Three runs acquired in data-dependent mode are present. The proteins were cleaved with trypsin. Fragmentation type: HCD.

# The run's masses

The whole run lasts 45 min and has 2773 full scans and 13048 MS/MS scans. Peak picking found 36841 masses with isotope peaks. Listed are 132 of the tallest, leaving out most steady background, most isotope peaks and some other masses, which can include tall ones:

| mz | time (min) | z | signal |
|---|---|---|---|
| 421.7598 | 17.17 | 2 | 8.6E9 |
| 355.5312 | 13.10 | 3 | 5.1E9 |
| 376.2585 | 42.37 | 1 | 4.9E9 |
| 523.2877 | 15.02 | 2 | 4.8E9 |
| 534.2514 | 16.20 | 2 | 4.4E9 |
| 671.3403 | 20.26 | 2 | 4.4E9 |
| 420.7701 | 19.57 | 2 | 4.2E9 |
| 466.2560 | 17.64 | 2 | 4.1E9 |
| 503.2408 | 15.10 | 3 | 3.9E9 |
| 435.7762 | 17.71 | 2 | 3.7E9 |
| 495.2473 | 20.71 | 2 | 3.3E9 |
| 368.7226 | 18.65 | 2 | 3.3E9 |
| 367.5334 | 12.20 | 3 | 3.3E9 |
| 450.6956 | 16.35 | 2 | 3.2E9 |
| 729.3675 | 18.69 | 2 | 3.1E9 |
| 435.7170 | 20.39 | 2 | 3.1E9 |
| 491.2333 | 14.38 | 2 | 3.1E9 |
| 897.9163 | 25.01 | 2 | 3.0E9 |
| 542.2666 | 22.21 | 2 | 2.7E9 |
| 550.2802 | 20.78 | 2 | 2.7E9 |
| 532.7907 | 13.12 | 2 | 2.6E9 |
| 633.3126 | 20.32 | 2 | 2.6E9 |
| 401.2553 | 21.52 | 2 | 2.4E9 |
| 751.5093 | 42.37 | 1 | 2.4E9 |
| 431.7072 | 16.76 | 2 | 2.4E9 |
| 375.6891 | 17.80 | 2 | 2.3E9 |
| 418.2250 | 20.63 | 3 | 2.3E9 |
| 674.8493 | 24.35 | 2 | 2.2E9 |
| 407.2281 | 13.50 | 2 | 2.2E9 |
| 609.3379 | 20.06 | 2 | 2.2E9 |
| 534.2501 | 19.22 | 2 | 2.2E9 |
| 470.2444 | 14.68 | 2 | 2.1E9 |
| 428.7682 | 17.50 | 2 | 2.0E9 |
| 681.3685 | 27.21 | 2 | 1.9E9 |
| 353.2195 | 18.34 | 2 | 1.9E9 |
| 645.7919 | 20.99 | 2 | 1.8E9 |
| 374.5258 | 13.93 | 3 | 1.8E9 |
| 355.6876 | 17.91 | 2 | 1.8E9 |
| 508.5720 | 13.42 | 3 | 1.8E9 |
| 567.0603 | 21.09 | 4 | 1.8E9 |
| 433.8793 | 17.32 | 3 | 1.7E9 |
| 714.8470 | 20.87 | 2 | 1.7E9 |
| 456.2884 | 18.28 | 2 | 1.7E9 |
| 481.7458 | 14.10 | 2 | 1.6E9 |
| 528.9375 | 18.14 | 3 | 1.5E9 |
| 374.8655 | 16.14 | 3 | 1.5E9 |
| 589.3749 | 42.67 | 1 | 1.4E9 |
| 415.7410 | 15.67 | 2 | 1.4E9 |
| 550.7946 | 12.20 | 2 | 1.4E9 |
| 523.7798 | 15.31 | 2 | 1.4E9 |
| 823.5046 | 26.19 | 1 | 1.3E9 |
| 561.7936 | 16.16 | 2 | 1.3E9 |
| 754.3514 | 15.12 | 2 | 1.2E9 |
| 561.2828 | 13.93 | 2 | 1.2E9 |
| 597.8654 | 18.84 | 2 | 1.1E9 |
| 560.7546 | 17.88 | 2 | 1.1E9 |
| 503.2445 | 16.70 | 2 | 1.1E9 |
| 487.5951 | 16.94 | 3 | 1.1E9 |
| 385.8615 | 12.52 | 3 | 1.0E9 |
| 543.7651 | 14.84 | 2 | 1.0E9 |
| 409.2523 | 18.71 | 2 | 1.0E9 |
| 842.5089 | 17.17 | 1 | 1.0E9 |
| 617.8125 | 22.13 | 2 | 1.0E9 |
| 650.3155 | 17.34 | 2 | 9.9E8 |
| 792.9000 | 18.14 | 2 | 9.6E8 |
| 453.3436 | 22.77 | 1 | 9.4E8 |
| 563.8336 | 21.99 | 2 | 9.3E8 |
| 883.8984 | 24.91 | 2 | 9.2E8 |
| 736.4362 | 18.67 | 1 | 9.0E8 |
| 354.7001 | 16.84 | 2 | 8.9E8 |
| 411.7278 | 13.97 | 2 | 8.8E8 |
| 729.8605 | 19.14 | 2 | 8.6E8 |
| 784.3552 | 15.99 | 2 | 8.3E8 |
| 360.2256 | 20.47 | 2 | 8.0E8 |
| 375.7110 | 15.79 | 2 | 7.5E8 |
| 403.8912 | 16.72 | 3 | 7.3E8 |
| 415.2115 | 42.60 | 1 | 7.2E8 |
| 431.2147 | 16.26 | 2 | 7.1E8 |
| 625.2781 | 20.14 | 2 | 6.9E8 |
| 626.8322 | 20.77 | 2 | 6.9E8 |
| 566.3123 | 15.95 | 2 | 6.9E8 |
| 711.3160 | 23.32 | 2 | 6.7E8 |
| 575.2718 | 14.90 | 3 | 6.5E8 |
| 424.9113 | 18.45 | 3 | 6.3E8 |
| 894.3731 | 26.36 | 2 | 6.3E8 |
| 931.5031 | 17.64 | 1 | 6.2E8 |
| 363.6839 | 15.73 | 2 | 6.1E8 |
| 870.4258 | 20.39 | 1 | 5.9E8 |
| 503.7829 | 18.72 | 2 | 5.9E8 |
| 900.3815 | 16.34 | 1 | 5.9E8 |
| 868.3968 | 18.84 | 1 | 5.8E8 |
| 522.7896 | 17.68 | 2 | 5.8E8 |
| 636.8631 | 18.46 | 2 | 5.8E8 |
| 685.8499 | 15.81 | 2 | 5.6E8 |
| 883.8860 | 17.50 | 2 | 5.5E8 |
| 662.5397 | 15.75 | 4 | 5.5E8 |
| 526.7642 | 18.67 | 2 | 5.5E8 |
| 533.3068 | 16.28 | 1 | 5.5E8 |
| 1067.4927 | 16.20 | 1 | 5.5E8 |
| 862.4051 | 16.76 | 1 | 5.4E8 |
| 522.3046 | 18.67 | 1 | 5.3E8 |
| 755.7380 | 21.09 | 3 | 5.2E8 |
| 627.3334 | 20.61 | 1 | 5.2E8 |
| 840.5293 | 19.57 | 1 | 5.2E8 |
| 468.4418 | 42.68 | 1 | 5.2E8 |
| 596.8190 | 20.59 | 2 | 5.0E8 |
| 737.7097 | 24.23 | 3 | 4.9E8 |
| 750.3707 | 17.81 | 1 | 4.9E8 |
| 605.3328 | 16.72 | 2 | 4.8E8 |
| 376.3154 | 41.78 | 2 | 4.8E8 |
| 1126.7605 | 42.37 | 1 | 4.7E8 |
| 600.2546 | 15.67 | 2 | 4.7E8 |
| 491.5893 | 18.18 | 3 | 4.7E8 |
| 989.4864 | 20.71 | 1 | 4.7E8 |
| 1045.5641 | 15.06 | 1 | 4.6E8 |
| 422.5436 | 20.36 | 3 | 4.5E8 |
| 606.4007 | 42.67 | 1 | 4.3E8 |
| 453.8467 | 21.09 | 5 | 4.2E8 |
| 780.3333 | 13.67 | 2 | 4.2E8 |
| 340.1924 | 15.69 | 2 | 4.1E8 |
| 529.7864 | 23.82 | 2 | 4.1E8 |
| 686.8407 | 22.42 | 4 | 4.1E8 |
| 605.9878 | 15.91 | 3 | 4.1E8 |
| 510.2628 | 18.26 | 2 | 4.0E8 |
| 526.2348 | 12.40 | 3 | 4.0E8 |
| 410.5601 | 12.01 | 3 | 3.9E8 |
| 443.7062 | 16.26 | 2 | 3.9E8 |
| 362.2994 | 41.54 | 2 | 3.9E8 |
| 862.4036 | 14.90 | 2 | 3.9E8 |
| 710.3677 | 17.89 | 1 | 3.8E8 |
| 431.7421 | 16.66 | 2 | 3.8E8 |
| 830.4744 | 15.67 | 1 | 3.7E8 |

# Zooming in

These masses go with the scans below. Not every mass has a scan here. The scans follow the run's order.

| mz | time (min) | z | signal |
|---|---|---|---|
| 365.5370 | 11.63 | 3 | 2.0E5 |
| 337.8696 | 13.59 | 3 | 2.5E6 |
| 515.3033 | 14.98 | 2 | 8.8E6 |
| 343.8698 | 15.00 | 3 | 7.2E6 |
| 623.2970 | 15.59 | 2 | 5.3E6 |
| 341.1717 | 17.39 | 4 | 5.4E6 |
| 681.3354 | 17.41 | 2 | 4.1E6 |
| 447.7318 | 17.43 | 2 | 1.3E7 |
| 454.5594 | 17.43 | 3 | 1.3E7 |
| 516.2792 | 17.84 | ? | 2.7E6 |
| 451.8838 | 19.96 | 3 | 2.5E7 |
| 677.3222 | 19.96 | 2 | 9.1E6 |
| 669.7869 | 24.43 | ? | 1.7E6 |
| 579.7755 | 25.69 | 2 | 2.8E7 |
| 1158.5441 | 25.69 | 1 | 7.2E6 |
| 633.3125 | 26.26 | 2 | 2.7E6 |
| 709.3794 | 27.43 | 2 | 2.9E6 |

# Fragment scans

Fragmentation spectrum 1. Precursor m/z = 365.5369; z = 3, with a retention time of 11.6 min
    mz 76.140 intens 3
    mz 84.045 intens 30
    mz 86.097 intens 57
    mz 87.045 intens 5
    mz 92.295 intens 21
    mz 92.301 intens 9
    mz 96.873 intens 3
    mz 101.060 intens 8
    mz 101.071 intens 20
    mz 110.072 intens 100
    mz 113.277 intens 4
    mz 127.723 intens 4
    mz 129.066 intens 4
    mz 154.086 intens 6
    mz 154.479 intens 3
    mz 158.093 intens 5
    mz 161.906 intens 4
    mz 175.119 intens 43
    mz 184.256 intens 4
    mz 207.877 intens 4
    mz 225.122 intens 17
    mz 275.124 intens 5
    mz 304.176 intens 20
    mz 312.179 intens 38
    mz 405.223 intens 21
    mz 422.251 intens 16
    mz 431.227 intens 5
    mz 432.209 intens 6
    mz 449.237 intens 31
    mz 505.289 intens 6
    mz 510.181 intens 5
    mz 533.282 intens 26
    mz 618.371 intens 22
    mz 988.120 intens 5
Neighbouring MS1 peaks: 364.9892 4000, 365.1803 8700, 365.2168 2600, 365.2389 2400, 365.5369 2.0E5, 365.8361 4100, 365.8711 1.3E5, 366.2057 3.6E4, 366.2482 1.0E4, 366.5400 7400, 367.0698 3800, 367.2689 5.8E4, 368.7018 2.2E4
Candidates, best first:
1) RFTQIHHR (0.50)
2) RFTQLHHR (0.50)
Leucine and isoleucine cannot be told apart here.
Annotation, assuming the first: immonium H 110.072, immonium L/I 86.097, y1 175.119, y2 312.179, y3 449.237, immonium Q-NH3 84.045, b4 533.282, b3 405.223, b2 304.176, immonium Q 101.071, y3++ 225.122, y3-NH3 432.209, a4 505.289, internal HH 275.124, y1-NH3 158.093, y3-H2O 431.227

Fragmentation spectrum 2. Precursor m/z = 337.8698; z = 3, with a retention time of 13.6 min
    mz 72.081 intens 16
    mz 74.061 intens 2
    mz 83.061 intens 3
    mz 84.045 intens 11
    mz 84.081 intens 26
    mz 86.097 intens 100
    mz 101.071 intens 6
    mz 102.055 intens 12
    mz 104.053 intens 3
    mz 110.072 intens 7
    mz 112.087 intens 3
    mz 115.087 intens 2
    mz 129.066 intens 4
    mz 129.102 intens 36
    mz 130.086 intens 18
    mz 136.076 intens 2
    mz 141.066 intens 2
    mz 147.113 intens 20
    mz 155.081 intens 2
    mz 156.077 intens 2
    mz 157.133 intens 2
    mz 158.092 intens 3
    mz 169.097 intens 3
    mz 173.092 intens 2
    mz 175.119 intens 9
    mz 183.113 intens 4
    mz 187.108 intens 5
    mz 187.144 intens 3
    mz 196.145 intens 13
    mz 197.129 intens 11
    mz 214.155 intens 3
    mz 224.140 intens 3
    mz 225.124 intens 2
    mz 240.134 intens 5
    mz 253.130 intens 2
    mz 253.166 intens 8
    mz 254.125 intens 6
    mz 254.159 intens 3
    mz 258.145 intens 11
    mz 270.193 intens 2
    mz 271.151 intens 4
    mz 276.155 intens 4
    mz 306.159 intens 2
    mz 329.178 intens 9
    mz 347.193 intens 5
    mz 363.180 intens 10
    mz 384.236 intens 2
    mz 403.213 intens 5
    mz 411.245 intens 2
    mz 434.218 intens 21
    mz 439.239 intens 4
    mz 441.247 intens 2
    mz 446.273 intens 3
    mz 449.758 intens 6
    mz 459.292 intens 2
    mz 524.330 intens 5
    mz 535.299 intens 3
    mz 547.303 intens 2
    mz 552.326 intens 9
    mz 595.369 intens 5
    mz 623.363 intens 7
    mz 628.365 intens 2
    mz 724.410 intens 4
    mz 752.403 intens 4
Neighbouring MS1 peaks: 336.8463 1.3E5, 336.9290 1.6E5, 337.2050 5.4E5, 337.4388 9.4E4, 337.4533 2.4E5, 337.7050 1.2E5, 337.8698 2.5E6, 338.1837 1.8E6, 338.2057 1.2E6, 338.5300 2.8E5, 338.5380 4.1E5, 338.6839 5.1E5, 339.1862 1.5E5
Candidates, best first:
1) LNRPALAEK (0.99)
Annotation: immonium L/I 86.097, y1-H2O 129.102, immonium K-NH3 84.081, y1 147.113, y1-NH3 130.086, immonium E 102.055, y2-H2O 258.145, immonium E-H2O 84.045, b5 552.326, y3-H2O 329.178, y8++ 449.758, a5 524.330, y3 347.193, y2 276.155, internal NRPA 439.239, immonium R-NH3 112.087, b5-NH3 535.299, b3 384.236, y8-NH3++ 441.247, y1++ 74.061, y6 628.365

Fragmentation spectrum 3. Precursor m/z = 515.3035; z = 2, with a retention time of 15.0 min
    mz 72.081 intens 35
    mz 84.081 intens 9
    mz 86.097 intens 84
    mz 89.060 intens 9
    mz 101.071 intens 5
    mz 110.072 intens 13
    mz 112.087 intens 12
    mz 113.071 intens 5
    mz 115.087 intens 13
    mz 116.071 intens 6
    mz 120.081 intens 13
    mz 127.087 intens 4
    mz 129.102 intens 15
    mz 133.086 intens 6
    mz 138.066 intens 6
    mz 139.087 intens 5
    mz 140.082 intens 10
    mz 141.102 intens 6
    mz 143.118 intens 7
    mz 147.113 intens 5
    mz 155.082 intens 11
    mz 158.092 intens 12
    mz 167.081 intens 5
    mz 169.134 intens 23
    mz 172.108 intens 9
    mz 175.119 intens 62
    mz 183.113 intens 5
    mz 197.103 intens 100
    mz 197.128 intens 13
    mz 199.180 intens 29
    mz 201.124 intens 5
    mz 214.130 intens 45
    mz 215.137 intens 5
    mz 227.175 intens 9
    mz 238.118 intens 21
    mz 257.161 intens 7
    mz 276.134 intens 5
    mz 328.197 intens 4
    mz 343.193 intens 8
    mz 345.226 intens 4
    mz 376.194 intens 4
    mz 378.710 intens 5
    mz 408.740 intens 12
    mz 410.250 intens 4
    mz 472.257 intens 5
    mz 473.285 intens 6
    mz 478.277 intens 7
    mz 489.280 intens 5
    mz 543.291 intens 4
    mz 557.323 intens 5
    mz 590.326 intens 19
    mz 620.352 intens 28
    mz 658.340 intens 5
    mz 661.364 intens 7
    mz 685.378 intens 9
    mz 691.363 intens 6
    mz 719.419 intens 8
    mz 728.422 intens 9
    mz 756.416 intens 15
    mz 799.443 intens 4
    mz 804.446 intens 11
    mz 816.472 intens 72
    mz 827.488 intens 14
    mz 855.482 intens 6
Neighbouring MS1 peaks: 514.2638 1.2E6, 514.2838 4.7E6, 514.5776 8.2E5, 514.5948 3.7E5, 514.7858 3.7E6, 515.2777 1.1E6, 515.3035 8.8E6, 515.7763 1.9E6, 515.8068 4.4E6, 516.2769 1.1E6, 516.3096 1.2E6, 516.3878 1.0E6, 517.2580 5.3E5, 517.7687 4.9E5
Candidates, best first:
1) GRPVFQAVR (0.99)
Annotation: b2-NH3 197.103, y7 816.472, y1 175.119, b2 214.130, immonium V 72.081, y5 620.352, internal PV-CO 169.134, b7 756.416, a8 827.488, immonium F 120.081, internal PV 197.128, y1-NH3 158.092, y7++ 408.740, immonium R-NH3 112.087, a7 728.422, b6 685.378, y6 719.419, b6++ 343.193, y2-NH3 257.161, y8-NH3++ 478.277, b8 855.482, y4 473.285, internal FQ 276.134, immonium Q 101.071, b5 557.323, b7++ 378.710, internal PVFQ 472.257, y3 345.226, y7-NH3 799.443, internal PVFQA 543.291, y3-NH3 328.197, b4 410.250

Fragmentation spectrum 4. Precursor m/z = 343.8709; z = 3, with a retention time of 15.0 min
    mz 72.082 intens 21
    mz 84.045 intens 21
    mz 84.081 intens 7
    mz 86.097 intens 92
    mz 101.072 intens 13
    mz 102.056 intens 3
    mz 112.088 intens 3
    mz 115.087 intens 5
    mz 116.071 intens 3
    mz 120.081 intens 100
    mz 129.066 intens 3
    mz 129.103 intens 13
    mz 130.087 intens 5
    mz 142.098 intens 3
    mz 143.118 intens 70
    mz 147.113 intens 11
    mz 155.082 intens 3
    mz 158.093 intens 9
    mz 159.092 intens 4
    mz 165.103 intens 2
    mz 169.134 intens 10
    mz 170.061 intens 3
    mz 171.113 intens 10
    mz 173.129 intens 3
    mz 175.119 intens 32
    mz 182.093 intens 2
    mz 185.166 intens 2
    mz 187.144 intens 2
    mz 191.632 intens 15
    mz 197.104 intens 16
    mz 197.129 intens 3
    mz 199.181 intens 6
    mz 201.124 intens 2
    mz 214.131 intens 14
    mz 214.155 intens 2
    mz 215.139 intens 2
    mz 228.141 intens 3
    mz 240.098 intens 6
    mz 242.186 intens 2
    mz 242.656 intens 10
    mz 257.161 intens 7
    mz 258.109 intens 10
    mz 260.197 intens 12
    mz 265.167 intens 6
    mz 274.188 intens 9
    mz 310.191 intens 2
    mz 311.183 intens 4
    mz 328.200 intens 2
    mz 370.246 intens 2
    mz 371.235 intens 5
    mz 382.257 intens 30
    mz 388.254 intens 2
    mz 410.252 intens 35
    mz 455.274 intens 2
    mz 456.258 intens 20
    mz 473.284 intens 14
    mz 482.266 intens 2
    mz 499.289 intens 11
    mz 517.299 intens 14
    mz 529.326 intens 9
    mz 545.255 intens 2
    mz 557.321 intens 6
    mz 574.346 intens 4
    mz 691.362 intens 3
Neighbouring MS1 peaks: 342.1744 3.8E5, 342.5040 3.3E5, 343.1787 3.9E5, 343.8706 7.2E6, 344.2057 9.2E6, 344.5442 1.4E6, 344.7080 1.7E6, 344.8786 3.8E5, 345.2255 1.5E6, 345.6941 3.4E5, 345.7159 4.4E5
Same neutral mass as scan 3, at another charge and at about the same time. Recurring here: scan 3's b2, b4, b5, y1 and y4.
Candidates, best first:
1) GRPVFQAVR (0.99)
Annotation: immonium F 120.081, b4 410.252, y1 175.119, a4 382.257, immonium V 72.082, immonium Q-NH3 84.045, y4-NH3 456.258, b2-NH3 197.104, b2 214.131, y4 473.284, immonium Q 101.072, y1-NH3 158.093, y2 274.188, a5 529.326, y2-NH3 257.161, b5 557.321, b3 311.183, immonium R-NH3 112.088, y4-H2O 455.274, y3-NH3 328.200

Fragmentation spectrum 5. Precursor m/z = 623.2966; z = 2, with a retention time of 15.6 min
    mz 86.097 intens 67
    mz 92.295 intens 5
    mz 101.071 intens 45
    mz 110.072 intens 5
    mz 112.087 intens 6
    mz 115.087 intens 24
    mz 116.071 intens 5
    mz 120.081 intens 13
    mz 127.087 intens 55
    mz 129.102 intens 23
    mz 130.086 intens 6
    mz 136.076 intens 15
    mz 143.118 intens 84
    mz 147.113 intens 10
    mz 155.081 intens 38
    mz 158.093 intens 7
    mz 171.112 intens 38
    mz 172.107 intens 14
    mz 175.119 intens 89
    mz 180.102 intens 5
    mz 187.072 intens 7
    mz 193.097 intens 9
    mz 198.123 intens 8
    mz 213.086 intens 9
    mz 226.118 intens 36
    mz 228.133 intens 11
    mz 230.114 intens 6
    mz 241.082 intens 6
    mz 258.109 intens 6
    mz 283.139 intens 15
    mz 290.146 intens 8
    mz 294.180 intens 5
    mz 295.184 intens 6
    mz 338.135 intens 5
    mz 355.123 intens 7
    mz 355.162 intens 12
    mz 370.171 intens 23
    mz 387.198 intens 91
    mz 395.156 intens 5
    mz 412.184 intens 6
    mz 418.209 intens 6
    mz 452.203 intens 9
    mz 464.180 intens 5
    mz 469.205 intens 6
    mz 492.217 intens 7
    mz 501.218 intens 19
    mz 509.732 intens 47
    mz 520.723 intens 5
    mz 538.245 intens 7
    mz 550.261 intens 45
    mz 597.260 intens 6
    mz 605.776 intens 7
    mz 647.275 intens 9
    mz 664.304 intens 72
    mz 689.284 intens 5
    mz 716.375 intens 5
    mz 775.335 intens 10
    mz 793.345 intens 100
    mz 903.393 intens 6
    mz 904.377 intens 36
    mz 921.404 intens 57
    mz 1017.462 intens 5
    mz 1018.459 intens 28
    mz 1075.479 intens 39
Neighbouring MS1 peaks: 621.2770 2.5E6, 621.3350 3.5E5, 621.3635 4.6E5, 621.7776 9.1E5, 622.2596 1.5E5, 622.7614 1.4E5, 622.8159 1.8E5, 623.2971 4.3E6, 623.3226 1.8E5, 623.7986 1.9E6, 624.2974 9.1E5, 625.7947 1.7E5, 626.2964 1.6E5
Candidates, best first:
1) GLGPQENYPDR (0.99)
Annotation: y6 793.345, y3 387.198, y1 175.119, a2 143.118, y5 664.304, immonium L/I 86.097, y7 921.404, internal GP-CO 127.087, y8++ 509.732, immonium Q 101.071, y4 550.261, y9 1075.479, b2 171.112, internal GP 155.081, internal PQ 226.118, y7-NH3 904.377, y8 1018.459, y3-NH3 370.171, y8-NH3++ 501.218, internal GPQ 283.139, immonium Y 136.076, internal PQE 355.162, b3 228.133, y6-H2O 775.335, y5-NH3 647.275, y7-H2O++ 452.203, internal PD 213.086, y2 290.146, internal PQ-CO 198.123, y1-NH3 158.093, y9++ 538.245, y7-H2O 903.393, internal QE 258.109, internal QE-CO 230.114, internal PQEN 469.205, immonium R-NH3 112.087, internal GPQE 412.184

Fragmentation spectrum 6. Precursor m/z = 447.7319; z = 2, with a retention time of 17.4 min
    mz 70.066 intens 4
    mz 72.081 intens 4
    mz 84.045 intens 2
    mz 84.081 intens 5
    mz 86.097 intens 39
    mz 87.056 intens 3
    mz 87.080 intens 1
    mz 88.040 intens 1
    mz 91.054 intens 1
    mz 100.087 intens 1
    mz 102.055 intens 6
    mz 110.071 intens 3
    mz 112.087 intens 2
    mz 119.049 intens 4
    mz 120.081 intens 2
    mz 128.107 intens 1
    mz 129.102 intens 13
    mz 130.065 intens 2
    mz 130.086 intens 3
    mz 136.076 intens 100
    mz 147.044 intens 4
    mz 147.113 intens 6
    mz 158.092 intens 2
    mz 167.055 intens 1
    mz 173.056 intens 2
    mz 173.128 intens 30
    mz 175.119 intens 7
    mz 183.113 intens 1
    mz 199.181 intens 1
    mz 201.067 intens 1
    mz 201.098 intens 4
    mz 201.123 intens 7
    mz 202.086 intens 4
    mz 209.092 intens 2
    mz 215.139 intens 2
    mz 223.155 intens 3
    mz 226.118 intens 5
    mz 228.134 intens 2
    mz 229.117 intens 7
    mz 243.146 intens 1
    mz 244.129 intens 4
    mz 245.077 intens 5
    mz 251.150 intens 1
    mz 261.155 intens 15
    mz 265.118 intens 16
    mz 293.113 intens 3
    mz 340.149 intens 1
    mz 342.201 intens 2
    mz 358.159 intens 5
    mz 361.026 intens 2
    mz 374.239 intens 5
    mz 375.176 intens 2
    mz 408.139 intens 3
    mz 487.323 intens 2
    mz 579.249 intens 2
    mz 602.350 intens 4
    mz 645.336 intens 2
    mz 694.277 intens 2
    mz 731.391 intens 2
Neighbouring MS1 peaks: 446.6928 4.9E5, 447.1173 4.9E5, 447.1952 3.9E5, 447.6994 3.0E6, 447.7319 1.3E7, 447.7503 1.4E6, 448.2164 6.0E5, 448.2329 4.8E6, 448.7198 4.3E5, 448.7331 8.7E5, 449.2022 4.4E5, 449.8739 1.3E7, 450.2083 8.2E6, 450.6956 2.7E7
Candidates, best first:
1) YEDLLNK (0.95)
Annotation: immonium Y 136.076, immonium L/I 86.097, a2 265.118, y2 261.155, y1-H2O 129.102, internal DL-CO 201.123, internal DL 229.117, y1 147.113, immonium E 102.055, immonium K-NH3 84.081, y3 374.239, internal EDL 358.159, internal ED 245.077, y2-NH3 244.129, y5 602.350, immonium N 87.056, b3 408.139, y1-NH3 130.086, b2 293.113, y4 487.323, immonium E-H2O 84.045, y6 731.391, internal LN 228.134, internal DLL 342.201, y2-H2O 243.146, internal EDL-H2O 340.149, immonium D 88.040

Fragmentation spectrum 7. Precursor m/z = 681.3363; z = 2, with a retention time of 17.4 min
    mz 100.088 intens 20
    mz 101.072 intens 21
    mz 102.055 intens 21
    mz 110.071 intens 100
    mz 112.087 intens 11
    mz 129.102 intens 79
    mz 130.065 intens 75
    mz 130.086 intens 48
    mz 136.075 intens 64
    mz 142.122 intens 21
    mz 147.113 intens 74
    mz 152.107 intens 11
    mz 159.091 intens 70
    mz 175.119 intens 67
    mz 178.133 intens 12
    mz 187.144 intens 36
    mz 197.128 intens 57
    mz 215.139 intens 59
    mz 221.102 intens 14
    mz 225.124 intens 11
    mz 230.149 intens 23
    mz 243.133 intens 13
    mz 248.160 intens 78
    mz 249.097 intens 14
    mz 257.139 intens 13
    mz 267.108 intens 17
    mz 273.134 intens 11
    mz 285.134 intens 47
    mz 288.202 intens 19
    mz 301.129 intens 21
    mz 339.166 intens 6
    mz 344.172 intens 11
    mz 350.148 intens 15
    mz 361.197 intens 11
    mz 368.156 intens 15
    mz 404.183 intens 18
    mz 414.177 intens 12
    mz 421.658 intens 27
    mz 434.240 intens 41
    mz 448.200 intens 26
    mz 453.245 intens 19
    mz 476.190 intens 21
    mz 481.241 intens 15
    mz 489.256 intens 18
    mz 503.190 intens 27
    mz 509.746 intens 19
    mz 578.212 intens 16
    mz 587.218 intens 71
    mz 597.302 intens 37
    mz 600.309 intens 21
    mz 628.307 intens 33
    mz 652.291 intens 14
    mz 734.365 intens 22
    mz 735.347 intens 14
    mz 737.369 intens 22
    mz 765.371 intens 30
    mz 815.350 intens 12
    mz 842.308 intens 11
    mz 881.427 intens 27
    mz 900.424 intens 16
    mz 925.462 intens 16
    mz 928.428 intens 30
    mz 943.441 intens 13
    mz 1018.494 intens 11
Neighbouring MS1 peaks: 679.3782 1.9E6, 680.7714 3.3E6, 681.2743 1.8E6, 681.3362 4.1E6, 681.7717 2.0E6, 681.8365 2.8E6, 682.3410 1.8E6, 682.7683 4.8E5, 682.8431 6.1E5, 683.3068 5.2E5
Candidates, best first:
1) LTEHFHYWTK (0.99)
Annotation: immonium H 110.071, y1-H2O 129.102, y2 248.160, y1 147.113, immonium W 159.091, immonium Y 136.075, b2 215.139, b2-H2O 197.128, y1-NH3 130.086, internal HF 285.134, y3 434.240, y4 597.302, a2 187.144, b5 628.307, b6 765.371, b7 928.428, y6 881.427, internal FHY 448.200, y2-H2O 230.149, a6 737.369, y5 734.365, internal HY 301.129, immonium E 102.055, a5 600.309, y7++ 509.746, a4 453.245, internal EH 267.108, b4 481.241, internal TEH 368.156, internal YW 350.148, internal EH-H2O 249.097, internal HF-CO 257.139, internal EHF 414.177, y7 1018.494, internal HY-CO 273.134

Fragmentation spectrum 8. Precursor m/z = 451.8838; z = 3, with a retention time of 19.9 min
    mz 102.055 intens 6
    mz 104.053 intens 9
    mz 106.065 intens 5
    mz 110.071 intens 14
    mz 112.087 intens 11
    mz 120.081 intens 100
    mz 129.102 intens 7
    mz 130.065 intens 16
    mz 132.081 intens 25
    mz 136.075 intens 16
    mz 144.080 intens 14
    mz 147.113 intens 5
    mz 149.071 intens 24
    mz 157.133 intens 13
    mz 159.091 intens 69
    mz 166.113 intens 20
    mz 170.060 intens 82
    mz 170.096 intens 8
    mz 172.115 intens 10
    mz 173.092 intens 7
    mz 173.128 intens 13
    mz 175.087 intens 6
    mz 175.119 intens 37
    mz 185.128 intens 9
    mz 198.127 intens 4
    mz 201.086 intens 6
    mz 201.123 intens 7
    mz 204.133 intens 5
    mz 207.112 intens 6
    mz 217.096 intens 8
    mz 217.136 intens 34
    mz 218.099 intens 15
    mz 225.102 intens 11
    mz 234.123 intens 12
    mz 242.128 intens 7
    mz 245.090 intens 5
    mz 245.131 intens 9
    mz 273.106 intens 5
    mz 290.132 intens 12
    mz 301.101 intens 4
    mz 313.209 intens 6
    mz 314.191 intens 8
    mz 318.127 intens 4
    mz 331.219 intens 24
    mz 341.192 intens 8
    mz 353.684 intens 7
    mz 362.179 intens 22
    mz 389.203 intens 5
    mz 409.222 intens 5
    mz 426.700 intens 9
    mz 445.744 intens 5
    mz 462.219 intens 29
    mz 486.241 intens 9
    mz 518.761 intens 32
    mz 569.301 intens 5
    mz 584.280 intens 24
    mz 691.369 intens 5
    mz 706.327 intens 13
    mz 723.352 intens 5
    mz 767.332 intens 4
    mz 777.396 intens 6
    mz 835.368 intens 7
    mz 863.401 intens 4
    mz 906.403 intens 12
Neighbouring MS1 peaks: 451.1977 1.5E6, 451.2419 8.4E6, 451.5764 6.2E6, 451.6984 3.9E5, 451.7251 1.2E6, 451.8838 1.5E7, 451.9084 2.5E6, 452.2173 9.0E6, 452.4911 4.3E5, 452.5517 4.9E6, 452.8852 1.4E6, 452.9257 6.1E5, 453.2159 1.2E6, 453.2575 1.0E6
Candidates, best first:
1) WMIAEGYGDRR (0.99)
Annotation: immonium W 159.091, y1 175.119, y9++ 518.761, y8++ 462.219, y10++ 584.280, y2 331.219, y6++ 362.179, y2++ 166.113, immonium Y 136.075, y6-NH3 706.327, a2 290.132, y8-NH3 906.403, immonium R-NH3 112.087, y7++ 426.700, y4-NH3 486.241, immonium M 104.053, y2-NH3 314.191, y7-NH3 835.368, y2-H2O 313.209, immonium E 102.055, y6 723.352, b2 318.127

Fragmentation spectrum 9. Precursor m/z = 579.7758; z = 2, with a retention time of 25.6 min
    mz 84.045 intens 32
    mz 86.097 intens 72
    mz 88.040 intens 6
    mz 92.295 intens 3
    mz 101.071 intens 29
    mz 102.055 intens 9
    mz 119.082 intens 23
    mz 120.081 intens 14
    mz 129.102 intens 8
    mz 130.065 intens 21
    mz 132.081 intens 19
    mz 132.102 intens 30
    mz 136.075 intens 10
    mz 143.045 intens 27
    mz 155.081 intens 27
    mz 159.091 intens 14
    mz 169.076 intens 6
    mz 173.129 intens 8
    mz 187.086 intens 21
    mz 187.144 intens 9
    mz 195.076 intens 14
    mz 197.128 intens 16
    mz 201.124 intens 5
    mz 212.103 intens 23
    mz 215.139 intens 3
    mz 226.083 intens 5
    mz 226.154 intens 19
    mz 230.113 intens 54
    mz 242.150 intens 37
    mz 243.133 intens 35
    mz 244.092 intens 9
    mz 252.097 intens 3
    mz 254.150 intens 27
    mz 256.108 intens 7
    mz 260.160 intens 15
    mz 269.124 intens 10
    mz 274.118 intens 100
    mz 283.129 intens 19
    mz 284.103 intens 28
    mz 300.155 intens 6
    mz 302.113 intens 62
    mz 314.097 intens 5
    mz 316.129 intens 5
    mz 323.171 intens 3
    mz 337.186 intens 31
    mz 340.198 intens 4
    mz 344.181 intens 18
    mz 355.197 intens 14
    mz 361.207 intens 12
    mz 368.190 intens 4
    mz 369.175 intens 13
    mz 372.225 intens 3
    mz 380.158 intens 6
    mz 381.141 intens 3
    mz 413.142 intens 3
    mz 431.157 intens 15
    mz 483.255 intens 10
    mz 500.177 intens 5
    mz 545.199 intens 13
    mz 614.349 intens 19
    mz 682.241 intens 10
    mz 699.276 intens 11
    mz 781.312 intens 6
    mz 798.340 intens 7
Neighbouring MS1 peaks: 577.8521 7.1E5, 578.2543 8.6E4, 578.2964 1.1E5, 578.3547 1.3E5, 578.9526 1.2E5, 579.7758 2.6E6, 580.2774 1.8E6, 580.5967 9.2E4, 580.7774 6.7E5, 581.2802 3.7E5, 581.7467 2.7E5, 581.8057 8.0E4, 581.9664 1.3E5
Candidates, best first:
1) DWENPGVTQL (0.99)
Annotation: a2 274.118, immonium L/I 86.097, b2 302.113, internal TQ 230.113, y2-H2O 242.150, y2-NH3 243.133, immonium E-H2O 84.045, y1 132.102, immonium Q 101.071, b2-H2O 284.103, internal PG 155.081, internal PGV 254.150, internal NP 212.103, y6 614.349, y3-NH3 344.181, y2 260.160, b3 431.157, immonium W 159.091, internal PGVT 355.197, b4 545.199, y3 361.207, b6 699.276, internal NPG 269.124, b6-NH3 682.241, internal PGVTQ 483.255, internal EN 244.092, immonium E 102.055, internal VT-CO 173.129, b7 798.340, a1 88.040, b7-NH3 781.312, internal VT 201.124, internal EN-H2O 226.083, internal WE 316.129, internal NPGV 368.190, b3-H2O 413.142

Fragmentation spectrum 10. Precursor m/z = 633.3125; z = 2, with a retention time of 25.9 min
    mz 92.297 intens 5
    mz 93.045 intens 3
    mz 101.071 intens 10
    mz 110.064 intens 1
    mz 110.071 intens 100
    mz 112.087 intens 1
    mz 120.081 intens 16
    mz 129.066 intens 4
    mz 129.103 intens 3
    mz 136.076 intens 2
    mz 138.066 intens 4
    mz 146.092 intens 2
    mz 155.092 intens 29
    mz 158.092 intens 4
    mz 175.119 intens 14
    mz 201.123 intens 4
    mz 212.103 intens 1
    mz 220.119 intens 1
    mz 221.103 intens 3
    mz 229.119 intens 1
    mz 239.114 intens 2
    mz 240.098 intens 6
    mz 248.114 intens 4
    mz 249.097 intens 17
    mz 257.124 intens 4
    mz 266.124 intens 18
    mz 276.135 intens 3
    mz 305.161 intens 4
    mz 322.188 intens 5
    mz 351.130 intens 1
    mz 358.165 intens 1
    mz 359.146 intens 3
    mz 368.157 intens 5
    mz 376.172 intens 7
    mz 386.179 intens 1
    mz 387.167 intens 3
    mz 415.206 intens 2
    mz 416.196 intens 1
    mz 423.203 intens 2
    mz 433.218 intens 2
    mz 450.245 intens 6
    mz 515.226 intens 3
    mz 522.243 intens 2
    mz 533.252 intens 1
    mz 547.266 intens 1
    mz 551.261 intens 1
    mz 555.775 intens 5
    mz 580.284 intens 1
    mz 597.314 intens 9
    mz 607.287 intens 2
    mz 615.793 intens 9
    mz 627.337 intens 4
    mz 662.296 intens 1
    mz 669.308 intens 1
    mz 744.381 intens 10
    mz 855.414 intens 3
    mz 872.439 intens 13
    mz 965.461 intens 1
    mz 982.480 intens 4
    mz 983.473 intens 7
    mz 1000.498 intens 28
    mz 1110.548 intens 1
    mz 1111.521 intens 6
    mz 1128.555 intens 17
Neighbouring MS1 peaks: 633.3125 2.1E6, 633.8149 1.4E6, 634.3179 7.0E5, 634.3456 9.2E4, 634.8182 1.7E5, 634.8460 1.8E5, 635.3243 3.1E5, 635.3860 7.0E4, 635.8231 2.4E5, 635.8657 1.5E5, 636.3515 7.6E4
Candidates, best first:
1) HQQQFFQFR (0.99)
Annotation: immonium H 110.071, y7 1000.498, b2 266.124, b2-NH3 249.097, y8 1128.555, immonium F 120.081, y1 175.119, y6 872.439, immonium Q 101.071, y5 744.381, y4 597.314, b3-H2O 376.172, y7-NH3 983.473, y8-NH3 1111.521, y3 450.245, y2 322.188, y2-NH3 305.161, b2-H2O 248.114, internal QQ 257.124, y1-NH3 158.092, internal QF 276.135, y6-NH3 855.414, internal QFF 423.203, b4 522.243, y3-NH3 433.218, immonium R-NH3 112.087, b5 669.308, y4-NH3 580.284, internal QQFF 551.261

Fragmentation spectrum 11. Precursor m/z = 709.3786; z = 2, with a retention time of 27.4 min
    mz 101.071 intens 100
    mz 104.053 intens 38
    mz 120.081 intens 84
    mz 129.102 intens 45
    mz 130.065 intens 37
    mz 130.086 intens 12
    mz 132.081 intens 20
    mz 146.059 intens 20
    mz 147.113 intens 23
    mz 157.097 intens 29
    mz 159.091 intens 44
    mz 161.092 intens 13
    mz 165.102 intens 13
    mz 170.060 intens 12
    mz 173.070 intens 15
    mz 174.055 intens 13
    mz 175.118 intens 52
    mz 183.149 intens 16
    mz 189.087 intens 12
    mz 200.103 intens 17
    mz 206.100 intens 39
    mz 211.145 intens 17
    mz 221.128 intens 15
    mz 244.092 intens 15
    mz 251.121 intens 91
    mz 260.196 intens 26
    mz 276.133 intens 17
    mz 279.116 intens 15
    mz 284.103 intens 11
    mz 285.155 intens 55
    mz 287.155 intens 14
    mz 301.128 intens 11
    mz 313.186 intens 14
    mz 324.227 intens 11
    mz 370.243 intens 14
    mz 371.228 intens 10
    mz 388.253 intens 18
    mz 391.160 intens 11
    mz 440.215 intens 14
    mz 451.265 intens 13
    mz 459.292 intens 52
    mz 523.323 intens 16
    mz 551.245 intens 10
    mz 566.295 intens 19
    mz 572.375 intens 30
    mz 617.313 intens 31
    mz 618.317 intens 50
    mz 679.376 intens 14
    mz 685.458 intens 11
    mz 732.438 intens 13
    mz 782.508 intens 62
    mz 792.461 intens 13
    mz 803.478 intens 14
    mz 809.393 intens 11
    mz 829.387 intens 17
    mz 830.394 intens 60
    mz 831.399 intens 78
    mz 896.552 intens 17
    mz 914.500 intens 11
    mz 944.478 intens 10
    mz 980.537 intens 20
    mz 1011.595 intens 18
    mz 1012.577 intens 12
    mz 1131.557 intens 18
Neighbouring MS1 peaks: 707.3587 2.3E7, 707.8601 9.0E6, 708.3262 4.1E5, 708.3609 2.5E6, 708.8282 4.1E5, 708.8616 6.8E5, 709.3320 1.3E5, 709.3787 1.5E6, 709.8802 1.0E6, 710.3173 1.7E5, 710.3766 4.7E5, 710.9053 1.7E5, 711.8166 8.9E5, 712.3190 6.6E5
Candidates, best first:
1) MFQDNPLLAQLK (0.99)
Annotation: immonium Q 101.071, a2 251.121, immonium F 120.081, y7 782.508, y4 459.292, y1-H2O 129.102, immonium M 104.053, y5 572.375, y2 260.196, y1 147.113, y3 388.253, y8 896.552, internal PLLAQ 523.323, b2 279.116, internal DNPL 440.215, y3-H2O 370.243, internal LAQ 313.186, y1-NH3 130.086, internal PLL 324.227, y6 685.458, internal FQD 391.160, y3-NH3 371.228

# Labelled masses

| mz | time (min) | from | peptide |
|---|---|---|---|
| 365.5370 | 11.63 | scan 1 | RFTQIHHR (I or L uncertain) |
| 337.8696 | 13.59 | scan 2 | LNRPALAEK |
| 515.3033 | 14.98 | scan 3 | GRPVFQAVR |
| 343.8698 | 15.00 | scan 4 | GRPVFQAVR |
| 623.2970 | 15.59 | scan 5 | GLGPQENYPDR |
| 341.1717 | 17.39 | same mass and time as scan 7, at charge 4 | LTEHFHYWTK |
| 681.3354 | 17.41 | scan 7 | LTEHFHYWTK |
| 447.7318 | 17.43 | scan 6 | YEDLLNK |
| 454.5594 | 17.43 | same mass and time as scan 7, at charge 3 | LTEHFHYWTK |
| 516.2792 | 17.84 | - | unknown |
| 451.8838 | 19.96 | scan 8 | WMIAEGYGDRR |
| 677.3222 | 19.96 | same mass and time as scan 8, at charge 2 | WMIAEGYGDRR |
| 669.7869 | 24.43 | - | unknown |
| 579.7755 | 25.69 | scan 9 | DWENPGVTQL |
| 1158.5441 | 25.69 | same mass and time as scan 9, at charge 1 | DWENPGVTQL |
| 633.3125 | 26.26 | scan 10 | HQQQFFQFR |
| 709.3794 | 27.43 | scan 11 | MFQDNPLLAQLK |